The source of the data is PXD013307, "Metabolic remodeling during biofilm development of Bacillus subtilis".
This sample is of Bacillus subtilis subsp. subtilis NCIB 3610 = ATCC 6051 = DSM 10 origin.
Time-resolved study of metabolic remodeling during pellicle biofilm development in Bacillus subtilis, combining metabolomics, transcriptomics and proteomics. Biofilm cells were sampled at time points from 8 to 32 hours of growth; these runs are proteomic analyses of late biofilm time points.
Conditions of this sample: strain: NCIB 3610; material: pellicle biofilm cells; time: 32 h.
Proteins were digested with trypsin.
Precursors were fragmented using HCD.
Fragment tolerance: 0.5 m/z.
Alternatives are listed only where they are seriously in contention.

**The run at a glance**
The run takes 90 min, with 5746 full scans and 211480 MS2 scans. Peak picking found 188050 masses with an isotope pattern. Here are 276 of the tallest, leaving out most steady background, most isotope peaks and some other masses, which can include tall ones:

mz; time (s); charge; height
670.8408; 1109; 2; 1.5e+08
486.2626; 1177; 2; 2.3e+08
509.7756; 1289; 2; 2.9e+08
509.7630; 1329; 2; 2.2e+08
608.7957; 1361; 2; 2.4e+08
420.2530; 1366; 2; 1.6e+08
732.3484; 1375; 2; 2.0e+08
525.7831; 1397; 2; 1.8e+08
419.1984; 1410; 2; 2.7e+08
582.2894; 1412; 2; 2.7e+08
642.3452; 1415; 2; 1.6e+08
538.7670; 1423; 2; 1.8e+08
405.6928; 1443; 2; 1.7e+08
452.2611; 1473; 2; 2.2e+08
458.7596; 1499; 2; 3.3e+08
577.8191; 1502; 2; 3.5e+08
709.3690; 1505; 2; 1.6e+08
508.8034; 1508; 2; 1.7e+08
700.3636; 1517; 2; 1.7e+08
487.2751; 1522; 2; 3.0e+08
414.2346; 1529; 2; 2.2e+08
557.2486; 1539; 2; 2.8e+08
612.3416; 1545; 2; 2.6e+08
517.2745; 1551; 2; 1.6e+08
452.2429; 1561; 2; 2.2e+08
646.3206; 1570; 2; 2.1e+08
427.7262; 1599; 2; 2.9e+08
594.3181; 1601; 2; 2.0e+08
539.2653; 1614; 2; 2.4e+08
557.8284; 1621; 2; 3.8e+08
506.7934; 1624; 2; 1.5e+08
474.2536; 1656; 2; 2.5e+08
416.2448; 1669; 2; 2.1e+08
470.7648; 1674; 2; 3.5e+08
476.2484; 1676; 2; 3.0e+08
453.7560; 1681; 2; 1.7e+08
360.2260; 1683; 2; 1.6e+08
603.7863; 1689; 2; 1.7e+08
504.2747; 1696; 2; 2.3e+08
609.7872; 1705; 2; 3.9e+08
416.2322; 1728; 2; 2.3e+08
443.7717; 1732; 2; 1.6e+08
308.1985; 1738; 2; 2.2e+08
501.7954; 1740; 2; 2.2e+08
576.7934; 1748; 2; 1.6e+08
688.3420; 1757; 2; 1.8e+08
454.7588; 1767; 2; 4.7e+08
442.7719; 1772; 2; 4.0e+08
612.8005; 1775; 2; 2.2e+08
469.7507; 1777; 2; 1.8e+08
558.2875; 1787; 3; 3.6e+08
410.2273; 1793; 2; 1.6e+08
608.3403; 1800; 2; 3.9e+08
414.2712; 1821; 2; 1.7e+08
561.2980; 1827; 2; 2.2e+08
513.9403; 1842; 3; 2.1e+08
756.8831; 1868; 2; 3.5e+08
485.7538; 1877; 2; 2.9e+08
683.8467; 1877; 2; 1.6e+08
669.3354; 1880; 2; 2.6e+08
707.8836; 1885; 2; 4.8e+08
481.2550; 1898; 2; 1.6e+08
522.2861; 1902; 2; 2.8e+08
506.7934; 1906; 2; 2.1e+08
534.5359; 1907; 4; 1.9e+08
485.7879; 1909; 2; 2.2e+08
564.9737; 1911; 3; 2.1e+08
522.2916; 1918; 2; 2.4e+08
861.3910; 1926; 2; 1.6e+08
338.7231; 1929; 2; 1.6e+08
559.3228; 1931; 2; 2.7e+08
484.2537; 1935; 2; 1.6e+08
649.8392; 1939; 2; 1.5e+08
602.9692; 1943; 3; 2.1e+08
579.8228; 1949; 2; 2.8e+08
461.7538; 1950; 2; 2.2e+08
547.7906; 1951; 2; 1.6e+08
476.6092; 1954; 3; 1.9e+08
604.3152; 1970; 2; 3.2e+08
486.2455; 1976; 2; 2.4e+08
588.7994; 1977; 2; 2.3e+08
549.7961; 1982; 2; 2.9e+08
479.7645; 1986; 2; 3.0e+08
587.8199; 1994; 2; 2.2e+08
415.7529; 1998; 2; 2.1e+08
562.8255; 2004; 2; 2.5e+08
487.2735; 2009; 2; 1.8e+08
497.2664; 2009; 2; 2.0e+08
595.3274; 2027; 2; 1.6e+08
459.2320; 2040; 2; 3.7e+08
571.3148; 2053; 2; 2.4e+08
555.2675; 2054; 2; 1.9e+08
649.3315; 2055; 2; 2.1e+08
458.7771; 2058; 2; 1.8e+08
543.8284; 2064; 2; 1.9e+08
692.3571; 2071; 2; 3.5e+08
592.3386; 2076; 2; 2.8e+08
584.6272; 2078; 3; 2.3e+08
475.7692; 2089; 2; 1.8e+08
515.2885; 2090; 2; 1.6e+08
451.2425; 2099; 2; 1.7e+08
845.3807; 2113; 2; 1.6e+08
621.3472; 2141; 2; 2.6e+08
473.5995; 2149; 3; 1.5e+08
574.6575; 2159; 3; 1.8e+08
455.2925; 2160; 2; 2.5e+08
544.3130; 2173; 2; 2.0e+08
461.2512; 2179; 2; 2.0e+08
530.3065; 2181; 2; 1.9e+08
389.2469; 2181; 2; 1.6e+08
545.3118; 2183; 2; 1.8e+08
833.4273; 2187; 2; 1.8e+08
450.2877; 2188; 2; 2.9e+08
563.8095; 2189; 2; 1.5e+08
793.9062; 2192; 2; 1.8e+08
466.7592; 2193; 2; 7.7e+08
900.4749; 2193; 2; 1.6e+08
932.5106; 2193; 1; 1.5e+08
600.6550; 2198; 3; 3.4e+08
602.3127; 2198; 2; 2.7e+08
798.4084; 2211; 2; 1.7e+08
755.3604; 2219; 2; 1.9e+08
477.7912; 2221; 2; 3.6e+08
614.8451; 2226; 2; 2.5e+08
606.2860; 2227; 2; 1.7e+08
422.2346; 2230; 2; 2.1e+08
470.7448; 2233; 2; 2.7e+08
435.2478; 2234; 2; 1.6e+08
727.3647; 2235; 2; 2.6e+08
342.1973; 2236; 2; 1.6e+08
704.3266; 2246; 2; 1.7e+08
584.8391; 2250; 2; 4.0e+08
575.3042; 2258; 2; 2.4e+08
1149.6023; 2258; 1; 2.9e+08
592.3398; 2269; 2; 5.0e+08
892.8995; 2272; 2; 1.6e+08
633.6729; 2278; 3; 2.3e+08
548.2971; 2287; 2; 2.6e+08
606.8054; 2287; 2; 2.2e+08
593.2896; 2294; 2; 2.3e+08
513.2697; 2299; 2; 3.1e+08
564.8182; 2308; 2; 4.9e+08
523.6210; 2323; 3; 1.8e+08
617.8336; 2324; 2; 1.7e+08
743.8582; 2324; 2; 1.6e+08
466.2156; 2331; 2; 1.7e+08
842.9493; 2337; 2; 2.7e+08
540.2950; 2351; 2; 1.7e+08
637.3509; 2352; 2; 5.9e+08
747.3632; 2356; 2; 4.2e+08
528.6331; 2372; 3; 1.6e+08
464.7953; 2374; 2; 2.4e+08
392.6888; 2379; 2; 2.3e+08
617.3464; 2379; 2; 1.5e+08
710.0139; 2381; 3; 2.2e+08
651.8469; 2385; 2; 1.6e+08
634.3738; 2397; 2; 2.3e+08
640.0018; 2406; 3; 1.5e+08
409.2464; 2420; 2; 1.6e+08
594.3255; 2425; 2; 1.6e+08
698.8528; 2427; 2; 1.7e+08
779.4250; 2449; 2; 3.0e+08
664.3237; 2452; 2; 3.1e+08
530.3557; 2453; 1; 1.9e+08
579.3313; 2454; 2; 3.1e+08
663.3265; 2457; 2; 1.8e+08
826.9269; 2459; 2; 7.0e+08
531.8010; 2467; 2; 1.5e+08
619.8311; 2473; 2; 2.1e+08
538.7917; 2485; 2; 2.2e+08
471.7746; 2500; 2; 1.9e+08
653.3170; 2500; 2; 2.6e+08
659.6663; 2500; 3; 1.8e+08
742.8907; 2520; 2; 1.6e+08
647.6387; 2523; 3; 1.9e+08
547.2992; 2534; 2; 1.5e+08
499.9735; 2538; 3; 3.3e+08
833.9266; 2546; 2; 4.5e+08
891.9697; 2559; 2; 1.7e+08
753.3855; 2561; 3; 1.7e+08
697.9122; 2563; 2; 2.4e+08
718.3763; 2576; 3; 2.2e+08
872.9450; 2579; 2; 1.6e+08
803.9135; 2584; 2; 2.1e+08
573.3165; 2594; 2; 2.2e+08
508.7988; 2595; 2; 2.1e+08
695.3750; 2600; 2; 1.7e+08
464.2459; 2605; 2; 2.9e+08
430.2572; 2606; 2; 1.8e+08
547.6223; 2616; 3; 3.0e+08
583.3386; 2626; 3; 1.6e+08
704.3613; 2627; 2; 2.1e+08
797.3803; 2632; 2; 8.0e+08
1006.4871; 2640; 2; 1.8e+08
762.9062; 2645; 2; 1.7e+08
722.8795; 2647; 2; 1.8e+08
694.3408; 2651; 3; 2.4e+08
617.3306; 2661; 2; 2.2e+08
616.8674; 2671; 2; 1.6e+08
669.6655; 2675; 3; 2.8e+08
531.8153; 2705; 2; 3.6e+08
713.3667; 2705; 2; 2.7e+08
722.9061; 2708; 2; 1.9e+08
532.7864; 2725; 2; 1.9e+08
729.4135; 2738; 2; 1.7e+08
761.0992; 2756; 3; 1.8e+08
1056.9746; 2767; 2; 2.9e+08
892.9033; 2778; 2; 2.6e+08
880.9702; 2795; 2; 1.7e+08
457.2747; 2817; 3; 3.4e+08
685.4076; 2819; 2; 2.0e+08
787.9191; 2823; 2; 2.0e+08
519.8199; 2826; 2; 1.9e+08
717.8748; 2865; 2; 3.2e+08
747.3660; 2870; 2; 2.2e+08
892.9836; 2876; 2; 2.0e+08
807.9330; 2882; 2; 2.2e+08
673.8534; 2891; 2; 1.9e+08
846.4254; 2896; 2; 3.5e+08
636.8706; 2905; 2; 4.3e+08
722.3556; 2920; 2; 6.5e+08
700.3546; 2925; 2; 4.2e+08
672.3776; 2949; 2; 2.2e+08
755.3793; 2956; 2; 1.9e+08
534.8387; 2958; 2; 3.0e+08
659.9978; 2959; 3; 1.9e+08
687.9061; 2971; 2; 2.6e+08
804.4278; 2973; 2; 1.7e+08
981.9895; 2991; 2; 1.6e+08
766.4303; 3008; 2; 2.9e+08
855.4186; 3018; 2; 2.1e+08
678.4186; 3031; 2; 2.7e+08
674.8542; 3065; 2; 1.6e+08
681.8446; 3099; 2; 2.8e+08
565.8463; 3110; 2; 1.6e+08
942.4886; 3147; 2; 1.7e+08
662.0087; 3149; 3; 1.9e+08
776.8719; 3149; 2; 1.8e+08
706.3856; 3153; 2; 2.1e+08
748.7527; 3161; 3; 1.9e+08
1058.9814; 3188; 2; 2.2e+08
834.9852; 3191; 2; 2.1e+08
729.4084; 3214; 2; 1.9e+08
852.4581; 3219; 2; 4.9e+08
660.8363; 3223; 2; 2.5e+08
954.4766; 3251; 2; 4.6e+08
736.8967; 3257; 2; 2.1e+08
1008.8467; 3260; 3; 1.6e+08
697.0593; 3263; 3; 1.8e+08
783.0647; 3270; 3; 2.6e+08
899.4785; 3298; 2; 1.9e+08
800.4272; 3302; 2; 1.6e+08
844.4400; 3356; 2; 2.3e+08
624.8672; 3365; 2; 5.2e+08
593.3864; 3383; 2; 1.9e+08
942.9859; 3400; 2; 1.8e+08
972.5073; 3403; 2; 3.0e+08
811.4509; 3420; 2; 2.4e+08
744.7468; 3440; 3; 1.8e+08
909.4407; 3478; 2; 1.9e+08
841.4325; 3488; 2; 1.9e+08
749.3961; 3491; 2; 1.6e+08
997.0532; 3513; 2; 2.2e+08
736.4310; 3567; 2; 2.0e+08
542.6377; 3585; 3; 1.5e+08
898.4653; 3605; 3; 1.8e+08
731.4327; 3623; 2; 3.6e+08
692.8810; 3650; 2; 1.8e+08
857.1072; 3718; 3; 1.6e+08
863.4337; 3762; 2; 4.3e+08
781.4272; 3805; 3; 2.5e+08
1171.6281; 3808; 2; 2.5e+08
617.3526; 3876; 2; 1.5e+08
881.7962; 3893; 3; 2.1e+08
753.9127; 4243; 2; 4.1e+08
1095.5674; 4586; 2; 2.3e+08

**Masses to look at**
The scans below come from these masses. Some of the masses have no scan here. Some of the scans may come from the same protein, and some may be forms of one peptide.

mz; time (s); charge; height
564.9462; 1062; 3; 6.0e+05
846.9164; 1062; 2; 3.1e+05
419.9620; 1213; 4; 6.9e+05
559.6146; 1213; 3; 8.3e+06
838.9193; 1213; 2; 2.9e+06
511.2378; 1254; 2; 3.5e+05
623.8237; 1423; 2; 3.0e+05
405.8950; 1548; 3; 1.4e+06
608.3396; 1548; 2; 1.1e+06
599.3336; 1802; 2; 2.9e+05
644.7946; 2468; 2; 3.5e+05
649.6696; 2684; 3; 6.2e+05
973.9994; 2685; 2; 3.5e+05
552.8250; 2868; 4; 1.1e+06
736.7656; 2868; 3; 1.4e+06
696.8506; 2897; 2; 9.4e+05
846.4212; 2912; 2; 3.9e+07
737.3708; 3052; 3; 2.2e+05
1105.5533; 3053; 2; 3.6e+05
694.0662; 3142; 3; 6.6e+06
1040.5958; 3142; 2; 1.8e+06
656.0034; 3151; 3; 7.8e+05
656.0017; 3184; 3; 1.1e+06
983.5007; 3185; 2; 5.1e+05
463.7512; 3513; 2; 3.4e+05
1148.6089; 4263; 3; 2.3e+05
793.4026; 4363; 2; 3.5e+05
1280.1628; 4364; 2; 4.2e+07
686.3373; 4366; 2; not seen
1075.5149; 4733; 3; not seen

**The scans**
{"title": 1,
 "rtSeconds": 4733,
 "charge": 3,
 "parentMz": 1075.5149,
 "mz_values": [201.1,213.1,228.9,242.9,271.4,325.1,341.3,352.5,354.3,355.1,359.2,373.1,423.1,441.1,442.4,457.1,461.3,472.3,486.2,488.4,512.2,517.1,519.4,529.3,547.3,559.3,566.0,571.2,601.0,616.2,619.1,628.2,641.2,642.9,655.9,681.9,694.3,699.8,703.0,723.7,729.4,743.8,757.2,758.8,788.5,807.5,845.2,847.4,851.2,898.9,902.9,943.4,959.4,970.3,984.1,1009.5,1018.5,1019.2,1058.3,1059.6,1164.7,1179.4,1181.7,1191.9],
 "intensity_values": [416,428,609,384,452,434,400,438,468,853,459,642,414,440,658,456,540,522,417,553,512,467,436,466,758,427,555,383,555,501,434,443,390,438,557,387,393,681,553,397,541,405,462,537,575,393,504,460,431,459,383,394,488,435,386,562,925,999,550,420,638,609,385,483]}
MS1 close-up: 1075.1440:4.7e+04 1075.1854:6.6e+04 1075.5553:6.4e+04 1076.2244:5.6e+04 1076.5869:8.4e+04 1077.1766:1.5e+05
What each peak is: no ion series assigned
Peptide matches: unassigned

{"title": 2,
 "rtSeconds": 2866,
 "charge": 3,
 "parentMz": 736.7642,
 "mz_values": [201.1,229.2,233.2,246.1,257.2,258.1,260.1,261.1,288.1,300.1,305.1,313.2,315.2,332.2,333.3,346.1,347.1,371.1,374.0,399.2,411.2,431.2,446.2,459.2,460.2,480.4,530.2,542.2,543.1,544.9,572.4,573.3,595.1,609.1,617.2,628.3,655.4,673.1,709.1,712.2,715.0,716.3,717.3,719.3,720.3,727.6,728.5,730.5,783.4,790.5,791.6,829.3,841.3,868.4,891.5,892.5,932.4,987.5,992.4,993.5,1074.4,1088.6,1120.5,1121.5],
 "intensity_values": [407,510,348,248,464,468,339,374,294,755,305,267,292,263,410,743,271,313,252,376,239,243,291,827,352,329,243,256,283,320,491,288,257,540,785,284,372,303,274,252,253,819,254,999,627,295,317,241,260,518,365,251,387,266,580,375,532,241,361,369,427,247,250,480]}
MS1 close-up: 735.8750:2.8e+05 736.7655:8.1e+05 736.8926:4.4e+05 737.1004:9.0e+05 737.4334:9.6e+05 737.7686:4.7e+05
What each peak is: 229.2: a2 | 257.2: b2 | 346.1: y3 | 446.2: y8^2 | 459.2: y4 | 460.2: y4+i | 542.2: b5 | 544.9: b11^2 | 572.4: y5 | 609.1: b13^2 | 655.4: b6 | 719.3: y6 | 783.4: b8 | 790.5: y7 | 891.5: y8 | 892.5: y8+i | 932.4: b19^2 | 987.5: b10 | 992.4: y9 | 1088.6: b11 | 1120.5: y11
Peptide matches: {"KKVSVIGAGFTGATTAFLIAQK": "firm, 99%"}
Protein: Malate dehydrogenase (mdh, P49814)

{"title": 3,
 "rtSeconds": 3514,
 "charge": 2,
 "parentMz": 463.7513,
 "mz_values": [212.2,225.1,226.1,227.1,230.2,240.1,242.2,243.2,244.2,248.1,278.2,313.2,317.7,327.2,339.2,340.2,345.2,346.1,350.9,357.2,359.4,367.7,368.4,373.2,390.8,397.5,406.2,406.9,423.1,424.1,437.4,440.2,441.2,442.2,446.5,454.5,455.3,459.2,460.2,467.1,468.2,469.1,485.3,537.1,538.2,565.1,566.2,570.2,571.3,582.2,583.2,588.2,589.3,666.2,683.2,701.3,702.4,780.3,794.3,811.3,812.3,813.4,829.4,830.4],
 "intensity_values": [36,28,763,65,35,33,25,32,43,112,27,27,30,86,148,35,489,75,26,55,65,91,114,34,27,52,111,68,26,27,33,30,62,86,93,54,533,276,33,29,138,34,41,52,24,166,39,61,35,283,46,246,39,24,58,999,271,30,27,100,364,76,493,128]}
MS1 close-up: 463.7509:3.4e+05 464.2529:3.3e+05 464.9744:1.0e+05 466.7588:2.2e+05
What each peak is: 226.1: b2 | 248.1: y2 | 327.2: y3-H2O | 339.2: b3 | 345.2: y3 | 406.2: y7-H2O^2 | 441.2: y4-H2O | 442.2: y4-NH3 | 459.2: y4 | 460.2: y4+i | 468.2: b4 | 469.1: b4+i | 565.1: b5-NH3 | 566.2: b5-NH3+i | 570.2: y5-H2O | 582.2: b5 | 583.2: b5+i | 588.2: y5 | 589.3: y5+i | 701.3: y6 | 702.4: y6+i | 780.3: b7 | 811.3: y7-H2O | 829.4: y7 | 830.4: y7+i
Peptide matches: {"PQLENPTK": "firm, 99%"}
Protein: Malate dehydrogenase (mdh, P49814)

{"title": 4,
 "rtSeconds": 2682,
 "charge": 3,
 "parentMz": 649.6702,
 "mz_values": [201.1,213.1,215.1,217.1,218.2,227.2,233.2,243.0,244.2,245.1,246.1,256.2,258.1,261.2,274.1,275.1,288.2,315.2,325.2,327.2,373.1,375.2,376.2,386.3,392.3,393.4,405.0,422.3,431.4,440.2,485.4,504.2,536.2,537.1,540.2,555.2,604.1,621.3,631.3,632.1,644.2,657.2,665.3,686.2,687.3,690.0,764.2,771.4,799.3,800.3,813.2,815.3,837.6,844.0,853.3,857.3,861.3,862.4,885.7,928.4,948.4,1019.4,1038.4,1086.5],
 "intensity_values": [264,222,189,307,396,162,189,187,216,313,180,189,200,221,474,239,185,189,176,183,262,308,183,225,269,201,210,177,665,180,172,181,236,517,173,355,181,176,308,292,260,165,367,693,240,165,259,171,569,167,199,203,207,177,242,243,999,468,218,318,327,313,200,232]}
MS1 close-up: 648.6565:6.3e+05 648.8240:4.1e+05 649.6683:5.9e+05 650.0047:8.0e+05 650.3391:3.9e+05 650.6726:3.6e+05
What each peak is: 218.2: y2 | 256.2: b2 | 327.2: b3 | 431.4: y8^2 | 440.2: b4 | 537.1: y5 | 555.2: b5 | 631.3: y12^2 | 665.3: y6 | 686.2: b6 | 687.3: b6+i | 771.4: a7 | 799.3: b7 | 800.3: b7+i | 861.3: y8 | 862.4: y8+i | 928.4: b8 | 948.4: y9 | 1019.4: y10 | 1086.5: b10
Peptide matches: {"GK[+70.0419]ALDMLEASPVQGFDAK": "good, 85%", "another sequence or form": "speculative, 15%"}
Protein: Malate dehydrogenase (mdh, P49814)

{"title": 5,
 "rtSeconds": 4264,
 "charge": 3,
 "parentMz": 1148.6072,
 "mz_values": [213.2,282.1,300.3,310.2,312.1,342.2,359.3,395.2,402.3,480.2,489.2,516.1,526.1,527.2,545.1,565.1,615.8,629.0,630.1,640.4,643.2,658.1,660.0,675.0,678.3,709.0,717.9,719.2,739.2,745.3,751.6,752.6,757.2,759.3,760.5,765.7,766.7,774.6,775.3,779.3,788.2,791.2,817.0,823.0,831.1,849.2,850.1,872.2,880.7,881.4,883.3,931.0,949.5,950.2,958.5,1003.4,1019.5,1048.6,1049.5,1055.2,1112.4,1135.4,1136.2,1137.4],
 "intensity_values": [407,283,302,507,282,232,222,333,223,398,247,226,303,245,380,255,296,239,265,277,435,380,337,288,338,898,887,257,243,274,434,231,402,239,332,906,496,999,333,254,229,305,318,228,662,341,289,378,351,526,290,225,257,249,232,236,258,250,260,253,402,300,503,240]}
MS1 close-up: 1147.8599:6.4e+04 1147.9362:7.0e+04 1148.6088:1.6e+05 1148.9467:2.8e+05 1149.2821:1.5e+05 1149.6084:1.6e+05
What each peak is: 310.2: y2 | 480.2: y4 | 545.1: b5 | 643.2: y5 | 658.1: b6 | 717.9: b13^2 | 739.2: b7-H2O | 757.2: b7 | 774.6: b14^2 | 831.1: b15^2 | 880.7: b16^2 | 949.5: y17^2 | 1048.6: b9 | 1049.5: y19^2 | 1135.4: b10
Peptide matches: {"SVTQEIVKYSPDSIIVVLTNPVDAMTYAVYK": "good, 90%"}
Protein: Malate dehydrogenase (mdh, P49814)

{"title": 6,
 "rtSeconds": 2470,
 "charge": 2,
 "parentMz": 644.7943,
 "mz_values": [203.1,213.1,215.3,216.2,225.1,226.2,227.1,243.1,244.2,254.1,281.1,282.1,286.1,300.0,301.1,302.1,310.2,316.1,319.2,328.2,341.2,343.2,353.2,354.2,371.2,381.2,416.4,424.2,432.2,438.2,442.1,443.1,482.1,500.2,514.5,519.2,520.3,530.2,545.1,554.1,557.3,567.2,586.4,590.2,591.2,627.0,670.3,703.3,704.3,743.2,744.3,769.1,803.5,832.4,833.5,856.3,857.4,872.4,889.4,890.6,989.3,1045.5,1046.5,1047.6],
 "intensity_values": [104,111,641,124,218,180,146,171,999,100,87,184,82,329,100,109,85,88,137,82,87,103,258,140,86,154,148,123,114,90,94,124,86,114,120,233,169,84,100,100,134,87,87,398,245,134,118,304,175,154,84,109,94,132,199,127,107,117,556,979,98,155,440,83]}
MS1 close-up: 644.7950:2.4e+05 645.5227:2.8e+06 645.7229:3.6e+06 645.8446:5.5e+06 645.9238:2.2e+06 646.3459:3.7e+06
What each peak is: 215.3: b2 | 316.1: b3 | 443.1: y4 | 482.1: y5-H2O | 500.2: y5 | 557.3: y6 | 670.3: y7
Peptide matches: {"DVTGFVLGGHGDD": "fair, 70%", "another sequence or form": "speculative, 30%"}
Protein: Malate dehydrogenase (mdh, P49814), if the peptide is right

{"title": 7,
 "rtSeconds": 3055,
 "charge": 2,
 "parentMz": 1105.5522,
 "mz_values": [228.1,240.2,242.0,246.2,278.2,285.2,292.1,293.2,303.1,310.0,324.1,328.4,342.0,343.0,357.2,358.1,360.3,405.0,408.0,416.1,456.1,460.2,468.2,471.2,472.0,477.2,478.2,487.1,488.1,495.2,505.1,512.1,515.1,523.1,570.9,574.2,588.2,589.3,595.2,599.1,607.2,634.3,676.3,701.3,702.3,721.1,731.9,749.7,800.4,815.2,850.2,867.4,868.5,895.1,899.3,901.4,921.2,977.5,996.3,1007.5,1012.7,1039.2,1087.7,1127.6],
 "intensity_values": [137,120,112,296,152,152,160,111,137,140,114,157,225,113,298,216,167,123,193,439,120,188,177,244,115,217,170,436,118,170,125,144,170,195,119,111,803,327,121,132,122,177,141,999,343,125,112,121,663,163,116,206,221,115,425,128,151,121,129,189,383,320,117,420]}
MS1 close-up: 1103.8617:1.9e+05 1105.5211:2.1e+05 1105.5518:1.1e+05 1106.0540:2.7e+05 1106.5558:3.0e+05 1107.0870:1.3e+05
What each peak is: 228.1: b3-H2O or y2-H2O | 246.2: y2 or b3 | 342.0: b4-H2O or y3-NH3 | 360.3: b4 | 416.1: y4 | 487.1: y5 | 488.1: y5+i | 495.2: a5 | 505.1: b5-H2O | 523.1: b5 | 588.2: y6 | 589.3: y6+i | 634.3: b6-H2O | 701.3: y7 | 702.3: y7+i | 800.4: y8 | 850.2: b8-H2O | 899.3: y9 | 921.2: b9-H2O | 996.3: b10 | 1012.7: y10 | 1127.6: y11
Peptide matches: {"GTSNYEDTAGSDIVVITAGIAR": "firm, 99%"}
Protein: Malate dehydrogenase (mdh, P49814)

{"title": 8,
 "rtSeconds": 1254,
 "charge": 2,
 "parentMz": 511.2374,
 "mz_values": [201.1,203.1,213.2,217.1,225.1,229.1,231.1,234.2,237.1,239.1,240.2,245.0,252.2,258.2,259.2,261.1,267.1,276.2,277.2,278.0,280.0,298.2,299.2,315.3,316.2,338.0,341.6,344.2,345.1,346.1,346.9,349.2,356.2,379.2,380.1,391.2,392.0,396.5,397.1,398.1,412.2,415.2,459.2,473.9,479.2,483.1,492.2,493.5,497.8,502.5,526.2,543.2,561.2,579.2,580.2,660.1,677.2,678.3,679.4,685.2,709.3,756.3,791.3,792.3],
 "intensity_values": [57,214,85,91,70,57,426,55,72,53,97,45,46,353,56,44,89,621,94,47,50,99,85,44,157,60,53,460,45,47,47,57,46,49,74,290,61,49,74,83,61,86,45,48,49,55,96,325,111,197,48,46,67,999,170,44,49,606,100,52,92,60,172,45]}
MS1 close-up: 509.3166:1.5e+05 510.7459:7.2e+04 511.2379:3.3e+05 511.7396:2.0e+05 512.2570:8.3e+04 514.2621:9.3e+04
What each peak is: 203.1: a2 | 213.2: b2-H2O | 231.1: b2 | 258.2: y2-H2O | 276.2: y2 | 316.2: a3 | 344.2: b3 | 391.2: y3 | 415.2: a4 | 492.2: y4 | 502.5: precursor-H2O^2 | 561.2: y5-H2O | 579.2: y5 | 580.2: y5+i | 678.3: y6 | 679.4: y6+i | 791.3: y7 | 792.3: y7+i
Peptide matches: {"DDLVSTN[+0.9840]EK": "firm, 98%"}
Protein: Malate dehydrogenase (mdh, P49814)

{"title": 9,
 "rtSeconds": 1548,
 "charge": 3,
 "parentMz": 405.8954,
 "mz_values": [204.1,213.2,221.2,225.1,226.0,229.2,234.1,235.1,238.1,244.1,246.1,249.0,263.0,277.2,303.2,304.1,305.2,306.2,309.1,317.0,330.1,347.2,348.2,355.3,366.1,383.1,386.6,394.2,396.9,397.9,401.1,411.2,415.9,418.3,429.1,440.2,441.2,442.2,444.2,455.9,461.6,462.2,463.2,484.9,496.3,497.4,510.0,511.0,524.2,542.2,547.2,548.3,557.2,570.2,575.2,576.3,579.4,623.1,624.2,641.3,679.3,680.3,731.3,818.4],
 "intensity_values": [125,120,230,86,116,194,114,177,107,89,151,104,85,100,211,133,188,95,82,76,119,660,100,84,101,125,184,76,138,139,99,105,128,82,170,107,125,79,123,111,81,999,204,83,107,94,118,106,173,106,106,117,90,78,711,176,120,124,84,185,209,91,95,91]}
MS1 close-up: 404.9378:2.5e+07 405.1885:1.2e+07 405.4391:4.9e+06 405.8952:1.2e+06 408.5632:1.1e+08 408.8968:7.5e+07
What each peak is: 246.1: y2 | 330.1: y3-NH3 | 347.2: y3 | 366.1: y7^2 | 444.2: y4-H2O | 462.2: y4 | 463.2: y4+i | 542.2: b6 | 557.2: y5-H2O | 575.2: y5 | 576.3: y5+i | 641.3: b7 | 731.3: y7 | 818.4: y8
Peptide matches: {"VIGQSGVLDTAR": "firm, 99%"}
Protein: Malate dehydrogenase (mdh, P49814)

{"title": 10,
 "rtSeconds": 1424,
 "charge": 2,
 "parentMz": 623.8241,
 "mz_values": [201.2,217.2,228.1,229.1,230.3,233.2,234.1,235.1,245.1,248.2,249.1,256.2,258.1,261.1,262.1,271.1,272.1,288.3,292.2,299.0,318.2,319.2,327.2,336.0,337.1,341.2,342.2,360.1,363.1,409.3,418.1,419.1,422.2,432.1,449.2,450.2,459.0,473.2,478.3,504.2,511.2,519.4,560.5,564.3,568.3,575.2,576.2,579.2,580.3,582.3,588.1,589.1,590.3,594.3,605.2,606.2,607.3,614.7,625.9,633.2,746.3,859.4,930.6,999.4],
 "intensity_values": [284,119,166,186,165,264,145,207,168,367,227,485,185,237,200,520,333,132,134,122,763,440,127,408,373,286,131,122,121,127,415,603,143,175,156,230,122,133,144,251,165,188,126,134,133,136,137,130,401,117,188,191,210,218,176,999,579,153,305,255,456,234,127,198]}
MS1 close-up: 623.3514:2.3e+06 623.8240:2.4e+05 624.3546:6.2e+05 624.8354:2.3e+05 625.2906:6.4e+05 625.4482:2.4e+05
What each peak is: 299.0: b4-H2O | 360.1: a5 | 504.2: y4 | 614.7: precursor-H2O^2 | 633.2: y5 | 746.3: y6 | 859.4: y7 | 930.6: y8
Peptide matches: {"AASSAILENSQR": "good, 90%"}
Protein: Uncharacterized protein YhaN (yhaN, O08455)

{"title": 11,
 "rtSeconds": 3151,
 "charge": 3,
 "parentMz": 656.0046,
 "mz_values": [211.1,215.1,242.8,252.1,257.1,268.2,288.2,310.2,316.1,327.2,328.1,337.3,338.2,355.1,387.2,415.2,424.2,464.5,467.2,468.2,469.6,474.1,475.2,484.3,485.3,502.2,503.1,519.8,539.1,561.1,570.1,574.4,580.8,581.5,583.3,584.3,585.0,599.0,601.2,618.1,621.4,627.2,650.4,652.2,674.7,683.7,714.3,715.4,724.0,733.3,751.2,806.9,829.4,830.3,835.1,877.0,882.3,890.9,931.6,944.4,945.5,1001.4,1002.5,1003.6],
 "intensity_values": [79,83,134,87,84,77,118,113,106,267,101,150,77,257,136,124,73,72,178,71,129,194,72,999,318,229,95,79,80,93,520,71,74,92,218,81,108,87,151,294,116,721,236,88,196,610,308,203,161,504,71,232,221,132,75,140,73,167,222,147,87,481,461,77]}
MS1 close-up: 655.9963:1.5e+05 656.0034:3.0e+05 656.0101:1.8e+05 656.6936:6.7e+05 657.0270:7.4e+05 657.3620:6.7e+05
What each peak is: 215.1: b2 | 242.8: y4^2 | 257.1: y2-NH3 | 355.1: b4 | 387.2: y3 | 467.2: y4-NH3 | 468.2: y4-NH3+i | 474.1: a5 or b10-H2O^2 | 484.3: y4 | 485.3: y4+i | 502.2: b5 | 503.1: b5+i | 570.1: y10^2 | 583.3: y5 | 584.3: y5+i | 601.2: b6 | 627.2: b13^2 or y12^2 | 683.7: y13^2 or b14-H2O^2 | 714.3: b7 or y6 | 724.0: y14-H2O^2 | 733.3: y14^2 | 806.9: y15^2 | 829.4: y7 | 830.3: y7+i | 835.1: y16^2 | 944.4: y8 | 945.5: y8+i | 1001.4: y9
Peptide matches: {"DVT[-18.0106]GFVLGGHGDDMVPLVR": "fair, 70%", "D[-18.0106]VTGFVLGGHGDDMVPLVR": "speculative, 15%", "another sequence or form": "speculative, 15%"}
Too few site-determining ions to place the modification firmly.
Protein: Malate dehydrogenase (mdh, P49814)

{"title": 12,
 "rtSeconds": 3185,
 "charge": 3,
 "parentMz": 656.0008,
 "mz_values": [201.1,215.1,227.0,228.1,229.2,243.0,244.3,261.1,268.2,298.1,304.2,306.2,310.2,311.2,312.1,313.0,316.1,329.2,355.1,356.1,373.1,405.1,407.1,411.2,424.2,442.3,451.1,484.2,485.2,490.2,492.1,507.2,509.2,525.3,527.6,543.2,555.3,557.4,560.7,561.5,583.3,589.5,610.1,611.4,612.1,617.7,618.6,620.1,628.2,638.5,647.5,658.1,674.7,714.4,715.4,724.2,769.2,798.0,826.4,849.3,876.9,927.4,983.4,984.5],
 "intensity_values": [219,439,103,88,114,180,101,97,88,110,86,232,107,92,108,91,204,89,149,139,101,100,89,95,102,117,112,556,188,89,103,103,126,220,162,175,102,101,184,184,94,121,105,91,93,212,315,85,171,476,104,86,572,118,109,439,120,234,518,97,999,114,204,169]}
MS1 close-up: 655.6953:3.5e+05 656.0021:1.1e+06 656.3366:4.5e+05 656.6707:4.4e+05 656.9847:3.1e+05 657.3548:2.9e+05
What each peak is: 215.1: b2 | 298.1: b3-H2O | 316.1: b3 | 355.1: b4-H2O | 373.1: b4 | 484.2: y4 | 485.2: y4+i | 560.7: y10^2 | 583.3: y5 | 589.5: y11^2 | 674.7: y13^2 | 714.4: y6 | 724.2: y14^2 | 826.4: y16^2 | 876.9: y17^2 | 983.4: y9 or b10
Peptide matches: {"DVTGFVLGGHGDD[-18.0106]MVPLVR": "tentative, 45%", "DVTGFVLGGHGD[-18.0106]DMVPLVR": "tentative, 45%", "another sequence or form": "speculative, 10%"}
Too few site-determining ions to place the modification firmly.
Protein: Malate dehydrogenase (mdh, P49814)

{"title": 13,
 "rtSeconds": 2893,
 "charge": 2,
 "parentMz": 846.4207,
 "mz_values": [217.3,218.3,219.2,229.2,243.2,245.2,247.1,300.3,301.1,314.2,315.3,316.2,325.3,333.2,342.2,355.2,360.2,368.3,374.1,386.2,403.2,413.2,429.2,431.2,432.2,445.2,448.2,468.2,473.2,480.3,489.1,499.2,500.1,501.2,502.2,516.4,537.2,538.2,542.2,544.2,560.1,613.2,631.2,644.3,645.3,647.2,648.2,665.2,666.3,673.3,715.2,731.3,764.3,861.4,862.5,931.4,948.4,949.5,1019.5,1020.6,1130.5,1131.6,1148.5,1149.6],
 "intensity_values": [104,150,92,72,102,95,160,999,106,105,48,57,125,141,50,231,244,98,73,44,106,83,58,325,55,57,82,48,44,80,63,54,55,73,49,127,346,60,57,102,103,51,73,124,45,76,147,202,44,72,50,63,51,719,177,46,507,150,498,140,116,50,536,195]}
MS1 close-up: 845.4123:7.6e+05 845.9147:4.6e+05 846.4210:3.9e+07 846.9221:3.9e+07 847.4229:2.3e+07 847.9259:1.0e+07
Relative to scan 4, the neutral mass is about 255.16 Da lighter. Recurring here: that scan's y2, y5, y6, y8, y9, y10 and y12^2. Shifted by that mass: scan 4's b5 to 300.3 (b3 here), b6 to 431.2 (b4 here), b7 to 544.2 (b5 here), b8 to 673.3 (b6 here).
What each peak is: 218.3: y2 | 300.3: b3 | 316.2: y3-NH3 | 333.2: y3 | 403.2: a4 | 413.2: b4-H2O | 431.2: b4 | 432.2: b4+i | 480.3: y4 | 537.2: y5 | 538.2: y5+i | 544.2: b5 | 631.2: y12^2 | 647.2: y6-H2O | 648.2: y6-NH3 | 665.2: y6 | 666.3: y6+i | 673.3: b6 | 764.3: y7 | 861.4: y8 | 862.5: y8+i | 931.4: y9-NH3 | 948.4: y9 | 949.5: y9+i | 1019.5: y10 | 1020.6: y10+i | 1130.5: y11-H2O | 1148.5: y11 | 1149.6: y11+i
Peptide matches: {"ALDMLEASPVQGFDAK": "firm, 99%"}
Protein: Malate dehydrogenase (mdh, P49814)

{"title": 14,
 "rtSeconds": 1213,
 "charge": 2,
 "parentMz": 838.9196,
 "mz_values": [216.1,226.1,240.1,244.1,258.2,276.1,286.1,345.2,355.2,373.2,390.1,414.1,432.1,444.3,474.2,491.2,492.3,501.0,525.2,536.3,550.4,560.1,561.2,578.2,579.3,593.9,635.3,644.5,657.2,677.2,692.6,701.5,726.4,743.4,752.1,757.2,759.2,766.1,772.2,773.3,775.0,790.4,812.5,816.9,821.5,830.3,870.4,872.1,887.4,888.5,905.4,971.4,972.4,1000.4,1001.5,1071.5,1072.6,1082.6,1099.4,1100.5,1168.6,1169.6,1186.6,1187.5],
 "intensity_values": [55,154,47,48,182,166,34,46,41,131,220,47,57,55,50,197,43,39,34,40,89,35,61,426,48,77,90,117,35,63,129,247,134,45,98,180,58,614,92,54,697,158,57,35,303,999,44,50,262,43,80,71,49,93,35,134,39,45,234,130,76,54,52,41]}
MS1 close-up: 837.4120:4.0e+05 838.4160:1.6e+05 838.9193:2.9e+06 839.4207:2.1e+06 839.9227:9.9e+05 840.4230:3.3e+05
What each peak is: 226.1: b2 | 258.2: y2-H2O | 276.1: y2 | 373.2: y3-NH3 | 390.1: y3 | 414.1: b4 | 474.2: y4-NH3 | 491.2: y4 | 492.3: y4+i | 550.4: b10^2 | 561.2: y5-NH3 | 578.2: y5 | 579.3: y5+i | 644.5: b12^2 | 657.2: b6 | 677.2: y6 | 701.5: b13^2 | 726.4: y13^2 | 766.1: b14^2 or y14-H2O^2 | 772.2: b7 | 775.0: y14^2 | 790.4: y7 | 830.3: precursor-H2O^2 | 870.4: b8-NH3 | 887.4: b8 or y8-H2O | 905.4: y8 | 1000.4: b9 | 1001.5: b9+i | 1071.5: a10 | 1082.6: b10-NH3 | 1099.4: b10 | 1100.5: b10+i | 1168.6: b11-H2O | 1186.6: b11 | 1187.5: b11+i
Peptide matches: {"KPGMSRDDLVSTNEK": "firm, 99%"}
Protein: Malate dehydrogenase (mdh, P49814)

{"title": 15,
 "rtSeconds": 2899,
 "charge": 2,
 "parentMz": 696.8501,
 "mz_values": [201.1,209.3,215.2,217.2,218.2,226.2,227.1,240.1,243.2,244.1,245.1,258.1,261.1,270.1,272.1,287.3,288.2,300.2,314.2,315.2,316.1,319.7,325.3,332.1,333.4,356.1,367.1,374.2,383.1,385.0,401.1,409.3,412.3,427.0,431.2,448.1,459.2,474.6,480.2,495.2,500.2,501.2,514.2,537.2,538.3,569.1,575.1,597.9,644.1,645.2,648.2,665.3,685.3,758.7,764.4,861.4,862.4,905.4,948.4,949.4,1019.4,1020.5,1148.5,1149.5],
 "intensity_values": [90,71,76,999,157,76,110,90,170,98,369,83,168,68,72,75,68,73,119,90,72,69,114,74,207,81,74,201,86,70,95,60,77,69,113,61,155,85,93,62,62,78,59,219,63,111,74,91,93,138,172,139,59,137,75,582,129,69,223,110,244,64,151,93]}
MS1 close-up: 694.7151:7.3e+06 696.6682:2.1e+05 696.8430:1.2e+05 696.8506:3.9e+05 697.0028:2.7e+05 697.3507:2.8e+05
Relative to scan 13, the neutral mass is about 299.14 Da lighter. Shared peaks include scan 13's y4, y5, y6, y7, y8, y9, y10 and y11. Moved by the same mass: that scan's b5 to 245.1 (b2 here), b6 to 374.2 (b3 here).
What each peak is: 201.1: y2-NH3 | 217.2: a2 | 227.1: b2-H2O | 245.1: b2 | 333.4: y6^2 | 356.1: b3-H2O | 374.2: b3 | 427.0: b4-H2O | 431.2: y8^2 | 474.6: y9^2 | 480.2: y4 | 501.2: y10-H2O^2 | 514.2: b5-H2O | 537.2: y5 | 538.3: y5+i | 665.3: y6 | 764.4: y7 | 861.4: y8 | 862.4: y8+i | 948.4: y9 | 949.4: y9+i | 1019.4: y10 | 1020.5: y10+i | 1148.5: y11 | 1149.5: y11+i
Peptide matches: {"MLEASPVQGFDAK": "good, 90%"}
Protein: Malate dehydrogenase (mdh, P49814)

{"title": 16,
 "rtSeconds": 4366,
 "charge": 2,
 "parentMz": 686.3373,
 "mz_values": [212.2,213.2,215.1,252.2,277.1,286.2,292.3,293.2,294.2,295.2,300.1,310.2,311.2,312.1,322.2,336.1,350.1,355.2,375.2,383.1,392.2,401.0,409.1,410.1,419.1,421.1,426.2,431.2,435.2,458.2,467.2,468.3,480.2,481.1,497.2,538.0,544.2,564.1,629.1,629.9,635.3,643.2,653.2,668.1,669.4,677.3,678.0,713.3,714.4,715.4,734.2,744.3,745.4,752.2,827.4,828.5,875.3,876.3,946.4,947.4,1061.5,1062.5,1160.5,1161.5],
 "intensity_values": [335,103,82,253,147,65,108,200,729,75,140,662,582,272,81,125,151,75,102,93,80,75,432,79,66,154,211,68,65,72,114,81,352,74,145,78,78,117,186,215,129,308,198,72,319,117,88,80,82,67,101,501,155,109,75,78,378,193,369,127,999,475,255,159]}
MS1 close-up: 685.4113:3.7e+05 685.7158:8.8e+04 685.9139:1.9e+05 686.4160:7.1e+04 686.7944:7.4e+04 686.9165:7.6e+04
Compared with scan 5, the neutral mass is about 2072.14 Da lighter. Shared peaks include scan 5's y2, y4 and y5.
What each peak is: 212.2: b2 | 293.2: b3-H2O or y2-NH3 | 294.2: b3-NH3 | 310.2: y2 | 392.2: y3-NH3 | 409.1: y3 | 410.1: y3+i | 426.2: b4 | 480.2: y4 | 481.1: y4+i | 497.2: b5 | 643.2: y5 | 677.3: precursor-H2O^2 | 744.3: y6 | 745.4: y6+i | 875.3: y7 | 876.3: y7+i | 946.4: y8 | 947.4: y8+i | 1061.5: y9 | 1160.5: y10 | 1161.5: y10+i
Peptide matches: {"NPVDAMTYAVYK": "firm, 99%"}
Protein: Malate dehydrogenase (mdh, P49814)

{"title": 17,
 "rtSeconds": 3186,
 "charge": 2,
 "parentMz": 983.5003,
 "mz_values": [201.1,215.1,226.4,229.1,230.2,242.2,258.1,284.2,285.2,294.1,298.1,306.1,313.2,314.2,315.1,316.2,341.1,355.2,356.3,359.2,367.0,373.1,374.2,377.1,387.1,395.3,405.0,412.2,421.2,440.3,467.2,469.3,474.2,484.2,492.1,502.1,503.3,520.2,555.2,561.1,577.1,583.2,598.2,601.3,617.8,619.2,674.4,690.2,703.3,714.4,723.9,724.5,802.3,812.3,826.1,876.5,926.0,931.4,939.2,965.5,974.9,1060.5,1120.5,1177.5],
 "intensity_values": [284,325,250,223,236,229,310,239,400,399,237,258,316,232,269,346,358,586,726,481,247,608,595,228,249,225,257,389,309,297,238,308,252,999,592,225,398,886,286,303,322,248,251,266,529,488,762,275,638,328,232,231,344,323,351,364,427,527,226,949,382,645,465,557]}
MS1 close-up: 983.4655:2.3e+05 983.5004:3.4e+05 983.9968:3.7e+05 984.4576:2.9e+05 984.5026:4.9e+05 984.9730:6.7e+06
What each peak is: 215.1: b2 | 298.1: b3-H2O | 316.2: b3 | 355.2: b4-H2O | 373.1: b4 | 387.1: y3 | 467.2: y4-NH3 | 484.2: y4 | 502.1: b5-H2O | 520.2: b5 | 583.2: y5 | 601.3: b6-H2O | 617.8: y12^2 | 619.2: b6 | 674.4: y13^2 | 714.4: y6 | 723.9: y14^2 | 826.1: y16^2 | 876.5: y17^2 | 926.0: y18^2 | 1120.5: y10 | 1177.5: y11
Peptide matches: {"DVTGFVLGGHGD[-18.0106]DMVPLVR": "tentative, 50%", "DVTGFVLGGHGDD[-18.0106]MVPLVR": "speculative, 35%", "another sequence or form": "speculative, 15%"}
Too few site-determining ions to place the modification firmly.
Protein: Malate dehydrogenase (mdh, P49814), if the peptide is right

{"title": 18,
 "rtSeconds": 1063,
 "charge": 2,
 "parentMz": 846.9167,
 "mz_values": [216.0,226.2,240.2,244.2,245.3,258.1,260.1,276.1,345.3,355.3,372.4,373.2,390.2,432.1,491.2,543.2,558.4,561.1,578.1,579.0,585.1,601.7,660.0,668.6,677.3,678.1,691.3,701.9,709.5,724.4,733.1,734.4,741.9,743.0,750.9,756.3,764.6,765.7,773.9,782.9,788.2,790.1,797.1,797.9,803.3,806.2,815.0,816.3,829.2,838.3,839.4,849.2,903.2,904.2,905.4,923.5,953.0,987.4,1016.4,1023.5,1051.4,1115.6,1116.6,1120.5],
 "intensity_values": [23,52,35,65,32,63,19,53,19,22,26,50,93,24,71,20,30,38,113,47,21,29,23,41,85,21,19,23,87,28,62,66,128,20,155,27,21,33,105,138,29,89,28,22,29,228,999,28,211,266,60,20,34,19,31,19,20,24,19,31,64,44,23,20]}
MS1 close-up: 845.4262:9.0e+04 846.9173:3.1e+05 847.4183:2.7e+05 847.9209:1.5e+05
Compared with scan 14, the neutral mass is about 15.99 Da heavier. Recurring here: that scan's b2, y2, y3, y4, y5, y6, y7 and y8. Shifted by that mass, divided by the ion's charge: scan 14's b7 to 788.2, b9 to 1016.4, b10 to 1115.6, b13^2 to 709.5, y13^2 to 734.4.
What each peak is: 226.2: b2 | 258.1: y2-H2O | 276.1: y2 | 390.2: y3 | 491.2: y4 | 561.1: y5-NH3 | 578.1: y5 | 579.0: y5+i | 677.3: y6 | 678.1: y6+i | 709.5: b13^2 | 734.4: y13^2 | 773.9: b14^2 or y14-H2O^2 | 782.9: y14^2 | 788.2: b7 | 790.1: y7 | 903.2: b8 | 904.2: b8+i | 905.4: y8 | 1016.4: b9 | 1115.6: b10 | 1116.6: b10+i
Peptide matches: {"KPGM[+15.9949]SRDDLVSTNEK": "firm, 99%"}
Protein: Malate dehydrogenase (mdh, P49814)

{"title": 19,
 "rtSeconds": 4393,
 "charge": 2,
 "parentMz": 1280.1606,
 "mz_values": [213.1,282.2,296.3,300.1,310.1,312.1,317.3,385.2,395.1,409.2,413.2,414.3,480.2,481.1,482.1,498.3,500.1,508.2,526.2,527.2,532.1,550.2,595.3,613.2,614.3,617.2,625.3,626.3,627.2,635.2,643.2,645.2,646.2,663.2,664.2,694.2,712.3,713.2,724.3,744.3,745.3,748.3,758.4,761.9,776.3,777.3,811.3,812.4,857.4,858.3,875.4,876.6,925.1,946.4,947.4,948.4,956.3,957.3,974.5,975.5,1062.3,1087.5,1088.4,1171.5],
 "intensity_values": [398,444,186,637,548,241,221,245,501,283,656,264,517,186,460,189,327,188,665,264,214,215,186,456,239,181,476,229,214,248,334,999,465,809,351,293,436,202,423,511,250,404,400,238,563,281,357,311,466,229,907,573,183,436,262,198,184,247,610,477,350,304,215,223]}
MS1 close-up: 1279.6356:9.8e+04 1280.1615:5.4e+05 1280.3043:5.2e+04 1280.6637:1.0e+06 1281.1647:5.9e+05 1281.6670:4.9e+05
Relative to scan 5, the neutral mass is about 884.49 Da lighter. Recurring here: that scan's y2, y4 and y5.
What each peak is: 310.1: y2 | 409.2: y3 | 480.2: y4 | 481.1: y4+i | 532.1: b5-H2O | 550.2: b5 | 625.3: y5-H2O | 626.3: y5-H2O+i | 643.2: y5 | 645.2: b6-H2O | 646.2: b6-H2O+i | 663.2: b6 | 664.2: b6+i | 744.3: y6 | 745.3: y6+i | 758.4: b7-H2O | 776.3: b7 | 777.3: b7+i | 857.4: b8-H2O | 858.3: b8-H2O+i | 875.4: y7 or b8 | 946.4: y8 | 947.4: y8+i | 974.5: b9 | 975.5: b9+i | 1087.5: b10 | 1088.4: b10+i
Peptide matches: {"YSPDSIIVVLTNPVDAMTYAVYK": "firm, 98%"}
Protein: Malate dehydrogenase (mdh, P49814)

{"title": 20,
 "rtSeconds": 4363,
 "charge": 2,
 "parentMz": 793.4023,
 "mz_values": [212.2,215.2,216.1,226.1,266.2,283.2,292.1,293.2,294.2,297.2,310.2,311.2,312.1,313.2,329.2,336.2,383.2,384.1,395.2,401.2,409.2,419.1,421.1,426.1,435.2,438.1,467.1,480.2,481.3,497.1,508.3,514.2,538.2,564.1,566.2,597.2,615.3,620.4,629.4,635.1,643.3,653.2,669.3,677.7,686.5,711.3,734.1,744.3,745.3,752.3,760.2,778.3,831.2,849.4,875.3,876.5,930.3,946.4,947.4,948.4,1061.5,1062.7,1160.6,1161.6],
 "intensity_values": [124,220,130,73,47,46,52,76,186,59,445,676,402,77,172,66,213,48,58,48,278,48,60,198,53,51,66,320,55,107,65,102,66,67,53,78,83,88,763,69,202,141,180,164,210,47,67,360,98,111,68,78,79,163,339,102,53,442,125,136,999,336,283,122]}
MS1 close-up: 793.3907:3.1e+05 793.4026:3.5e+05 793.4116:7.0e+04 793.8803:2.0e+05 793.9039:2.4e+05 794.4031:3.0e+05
Compared with scan 16, this peptide measures about 214.13 Da heavier. The peaks in common include that scan's y2, y4, y5, y6, y7, y8, y9 and y10. Moved by the same mass: that scan's b2 to 426.1 (b4 here), b5 to 711.3 (b7 here).
What each peak is: 215.2: b2 | 292.1: y2-H2O | 293.2: y2-NH3 | 310.2: y2 | 311.2: b3-H2O | 329.2: b3 | 409.2: y3 or b4-NH3 | 426.1: b4 | 480.2: y4 | 481.3: y4+i | 508.3: b5-NH3 | 620.4: y11-H2O^2 | 629.4: y11^2 | 643.3: y5 | 686.5: y12^2 | 711.3: b7 | 744.3: y6 | 745.3: y6+i | 875.3: y7 | 876.5: y7+i | 946.4: y8 | 947.4: y8+i | 1061.5: y9 | 1062.7: y9+i | 1160.6: y10 | 1161.6: y10+i
Peptide matches: {"LTNPVDAMTYAVYK": "firm, 99%"}
Protein: Malate dehydrogenase (mdh, P49814)

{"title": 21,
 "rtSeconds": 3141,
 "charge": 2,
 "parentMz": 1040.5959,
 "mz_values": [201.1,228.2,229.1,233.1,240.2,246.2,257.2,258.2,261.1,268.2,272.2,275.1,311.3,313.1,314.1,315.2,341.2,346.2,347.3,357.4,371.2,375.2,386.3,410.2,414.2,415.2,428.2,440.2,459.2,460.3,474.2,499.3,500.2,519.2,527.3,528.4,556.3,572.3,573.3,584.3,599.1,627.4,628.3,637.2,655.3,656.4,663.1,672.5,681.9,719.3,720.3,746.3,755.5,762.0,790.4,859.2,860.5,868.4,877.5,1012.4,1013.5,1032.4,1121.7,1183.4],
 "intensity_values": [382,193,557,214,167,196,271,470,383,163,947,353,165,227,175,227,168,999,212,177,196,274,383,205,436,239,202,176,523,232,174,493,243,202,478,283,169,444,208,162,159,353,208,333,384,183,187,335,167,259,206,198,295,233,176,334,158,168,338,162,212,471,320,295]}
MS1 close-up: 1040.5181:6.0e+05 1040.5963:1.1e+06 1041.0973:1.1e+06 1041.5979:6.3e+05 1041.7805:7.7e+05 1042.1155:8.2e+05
Compared with scan 2, this peptide measures about 128.09 Da lighter. The peaks in common include scan 2's y3, y4, y5, y6 and y7. Shifted by that mass: that scan's b5 to 414.2 (b4 here), b6 to 527.3 (b5 here), b8 to 655.3 (b7 here).
What each peak is: 228.2: b2 | 257.2: y2-H2O | 275.1: y2 | 315.2: b3 | 346.2: y3 | 414.2: b4 | 459.2: y4 | 499.3: a5 | 527.3: b5 | 556.3: a6 | 572.3: y5 | 573.3: y5+i | 584.3: b6 | 627.4: a7 | 655.3: b7 | 656.4: b7+i | 719.3: y6 | 790.4: y7
Peptide matches: {"KVSVIGAGFTGATTAFLIAQK": "firm, 99%"}
Protein: Malate dehydrogenase (mdh, P49814)

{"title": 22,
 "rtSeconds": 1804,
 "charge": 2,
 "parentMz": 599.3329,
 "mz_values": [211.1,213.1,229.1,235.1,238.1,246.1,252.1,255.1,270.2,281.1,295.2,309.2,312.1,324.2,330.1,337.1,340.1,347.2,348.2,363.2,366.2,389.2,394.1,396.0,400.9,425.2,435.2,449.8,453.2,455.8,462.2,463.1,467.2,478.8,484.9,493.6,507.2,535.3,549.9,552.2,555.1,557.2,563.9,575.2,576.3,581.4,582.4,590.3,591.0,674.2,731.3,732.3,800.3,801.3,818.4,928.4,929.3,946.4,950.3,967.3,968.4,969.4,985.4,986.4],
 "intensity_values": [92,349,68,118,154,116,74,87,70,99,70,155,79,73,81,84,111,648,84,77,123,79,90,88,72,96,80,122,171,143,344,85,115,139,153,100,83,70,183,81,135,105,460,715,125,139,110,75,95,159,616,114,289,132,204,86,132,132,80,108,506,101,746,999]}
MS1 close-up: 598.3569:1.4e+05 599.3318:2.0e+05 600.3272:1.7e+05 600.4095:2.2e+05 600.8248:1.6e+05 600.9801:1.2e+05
What each peak is: 213.1: b2 | 229.1: y2-NH3 | 246.1: y2 | 252.1: b3-H2O | 270.2: b3 | 330.1: y3-NH3 | 347.2: y3 | 366.2: y7^2 | 400.9: y8^2 | 462.2: y4 | 463.1: y4+i | 467.2: b5 | 507.2: b6-NH3 | 549.9: y11^2 | 557.2: y5-H2O | 575.2: y5 | 576.3: y5+i | 590.3: precursor-H2O^2 | 674.2: y6 | 731.3: y7 | 732.3: y7+i | 800.3: y8 | 801.3: y8+i | 928.4: y9 | 985.4: y10
Peptide matches: {"VIGQS[-18.0106]GVLDTAR": "tentative, 40%", "another sequence or form": "tentative, 60%"}
Protein: Malate dehydrogenase (mdh, P49814), if the peptide is right

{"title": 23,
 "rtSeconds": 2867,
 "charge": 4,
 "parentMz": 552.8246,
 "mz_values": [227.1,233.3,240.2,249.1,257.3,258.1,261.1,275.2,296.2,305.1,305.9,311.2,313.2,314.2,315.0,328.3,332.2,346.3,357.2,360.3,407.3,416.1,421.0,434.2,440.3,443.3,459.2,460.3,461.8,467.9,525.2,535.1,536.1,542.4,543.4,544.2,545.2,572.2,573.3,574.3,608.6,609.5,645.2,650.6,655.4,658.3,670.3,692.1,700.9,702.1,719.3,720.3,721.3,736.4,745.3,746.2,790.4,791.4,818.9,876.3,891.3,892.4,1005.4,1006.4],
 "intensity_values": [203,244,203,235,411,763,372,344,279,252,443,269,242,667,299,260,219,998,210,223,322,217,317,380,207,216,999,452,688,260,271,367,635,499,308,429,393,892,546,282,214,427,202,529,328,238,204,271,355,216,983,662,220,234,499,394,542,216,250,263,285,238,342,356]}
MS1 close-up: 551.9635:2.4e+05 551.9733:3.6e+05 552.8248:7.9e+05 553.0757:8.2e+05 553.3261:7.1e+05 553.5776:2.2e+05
Same neutral mass as scan 2, at another charge and at about the same time. The peaks in common include that scan's b5, b6, y3, y4, y5, y6, y7 and y8.
What each peak is: 240.2: b2-NH3 | 257.3: b2 or y2-H2O | 275.2: y2 | 346.3: y3 | 360.3: y6^2 | 443.3: b4 | 459.2: y4 | 525.2: b5-NH3 | 542.4: b5 | 572.2: y5 | 655.4: b6 | 719.3: y6 | 736.4: b16-H2O^2 | 745.3: b16^2 | 790.4: y7 | 791.4: y7+i | 818.9: b17^2 | 891.3: y8
Peptide matches: {"KKVSVIGAGFTGATTAFLIAQK": "firm, 99%"}
Protein: Malate dehydrogenase (mdh, P49814)

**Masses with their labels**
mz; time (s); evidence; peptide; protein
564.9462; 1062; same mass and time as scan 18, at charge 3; KPGM[+15.9949]SRDDLVSTNEK; mdh
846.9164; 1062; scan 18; KPGM[+15.9949]SRDDLVSTNEK; mdh
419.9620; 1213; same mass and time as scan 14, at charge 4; KPGMSRDDLVSTNEK; mdh
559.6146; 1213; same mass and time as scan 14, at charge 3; KPGMSRDDLVSTNEK; mdh
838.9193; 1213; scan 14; KPGMSRDDLVSTNEK; mdh
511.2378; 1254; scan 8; DDLVSTN[+0.9840]EK; mdh
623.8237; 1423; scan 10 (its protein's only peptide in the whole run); AASSAILENSQR; yhaN (rests on one peptide)
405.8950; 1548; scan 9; VIGQSGVLDTAR; mdh
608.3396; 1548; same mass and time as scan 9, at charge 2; VIGQSGVLDTAR; mdh
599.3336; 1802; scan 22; VIGQS[-18.0106]GVLDTAR (only a guess); mdh, if the peptide is right
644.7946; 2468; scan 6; DVTGFVLGGHGDD (uncertain); mdh, if the peptide is right
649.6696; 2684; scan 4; GK[+70.0419]ALDMLEASPVQGFDAK; mdh
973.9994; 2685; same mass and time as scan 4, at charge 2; GK[+70.0419]ALDMLEASPVQGFDAK; mdh
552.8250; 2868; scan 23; KKVSVIGAGFTGATTAFLIAQK; mdh
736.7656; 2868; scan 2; KKVSVIGAGFTGATTAFLIAQK; mdh
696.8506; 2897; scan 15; MLEASPVQGFDAK; mdh
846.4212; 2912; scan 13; ALDMLEASPVQGFDAK; mdh
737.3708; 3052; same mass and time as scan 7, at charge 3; GTSNYEDTAGSDIVVITAGIAR; mdh
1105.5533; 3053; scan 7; GTSNYEDTAGSDIVVITAGIAR; mdh
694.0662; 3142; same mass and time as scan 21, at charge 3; KVSVIGAGFTGATTAFLIAQK; mdh
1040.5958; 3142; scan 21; KVSVIGAGFTGATTAFLIAQK; mdh
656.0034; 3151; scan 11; DVT[-18.0106]GFVLGGHGDDMVPLVR (site uncertain); mdh
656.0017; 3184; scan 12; DVTGFVLGGHGDD[-18.0106]MVPLVR (site uncertain); mdh
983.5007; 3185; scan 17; DVTGFVLGGHGD[-18.0106]DMVPLVR (only a guess); mdh, if the peptide is right
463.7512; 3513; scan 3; PQLENPTK; mdh
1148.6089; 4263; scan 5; SVTQEIVKYSPDSIIVVLTNPVDAMTYAVYK; mdh
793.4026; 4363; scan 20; LTNPVDAMTYAVYK; mdh
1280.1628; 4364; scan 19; YSPDSIIVVLTNPVDAMTYAVYK; mdh
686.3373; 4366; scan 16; NPVDAMTYAVYK; mdh
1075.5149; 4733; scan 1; unlabelled; -

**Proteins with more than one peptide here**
- Scans 2, 3, 4, 5, 7, 8, 9, 11, 12, 13, 14, 15, 16, 18, 19, 20, 21 and 23: 15 peptides of Malate dehydrogenase (mdh, P49814). These scans cover residues 6-27, 38-63, 66-102, 106-136, 145-156 and 171-189 of its 312 residues. Scans 6, 17 and 22 may belong here too.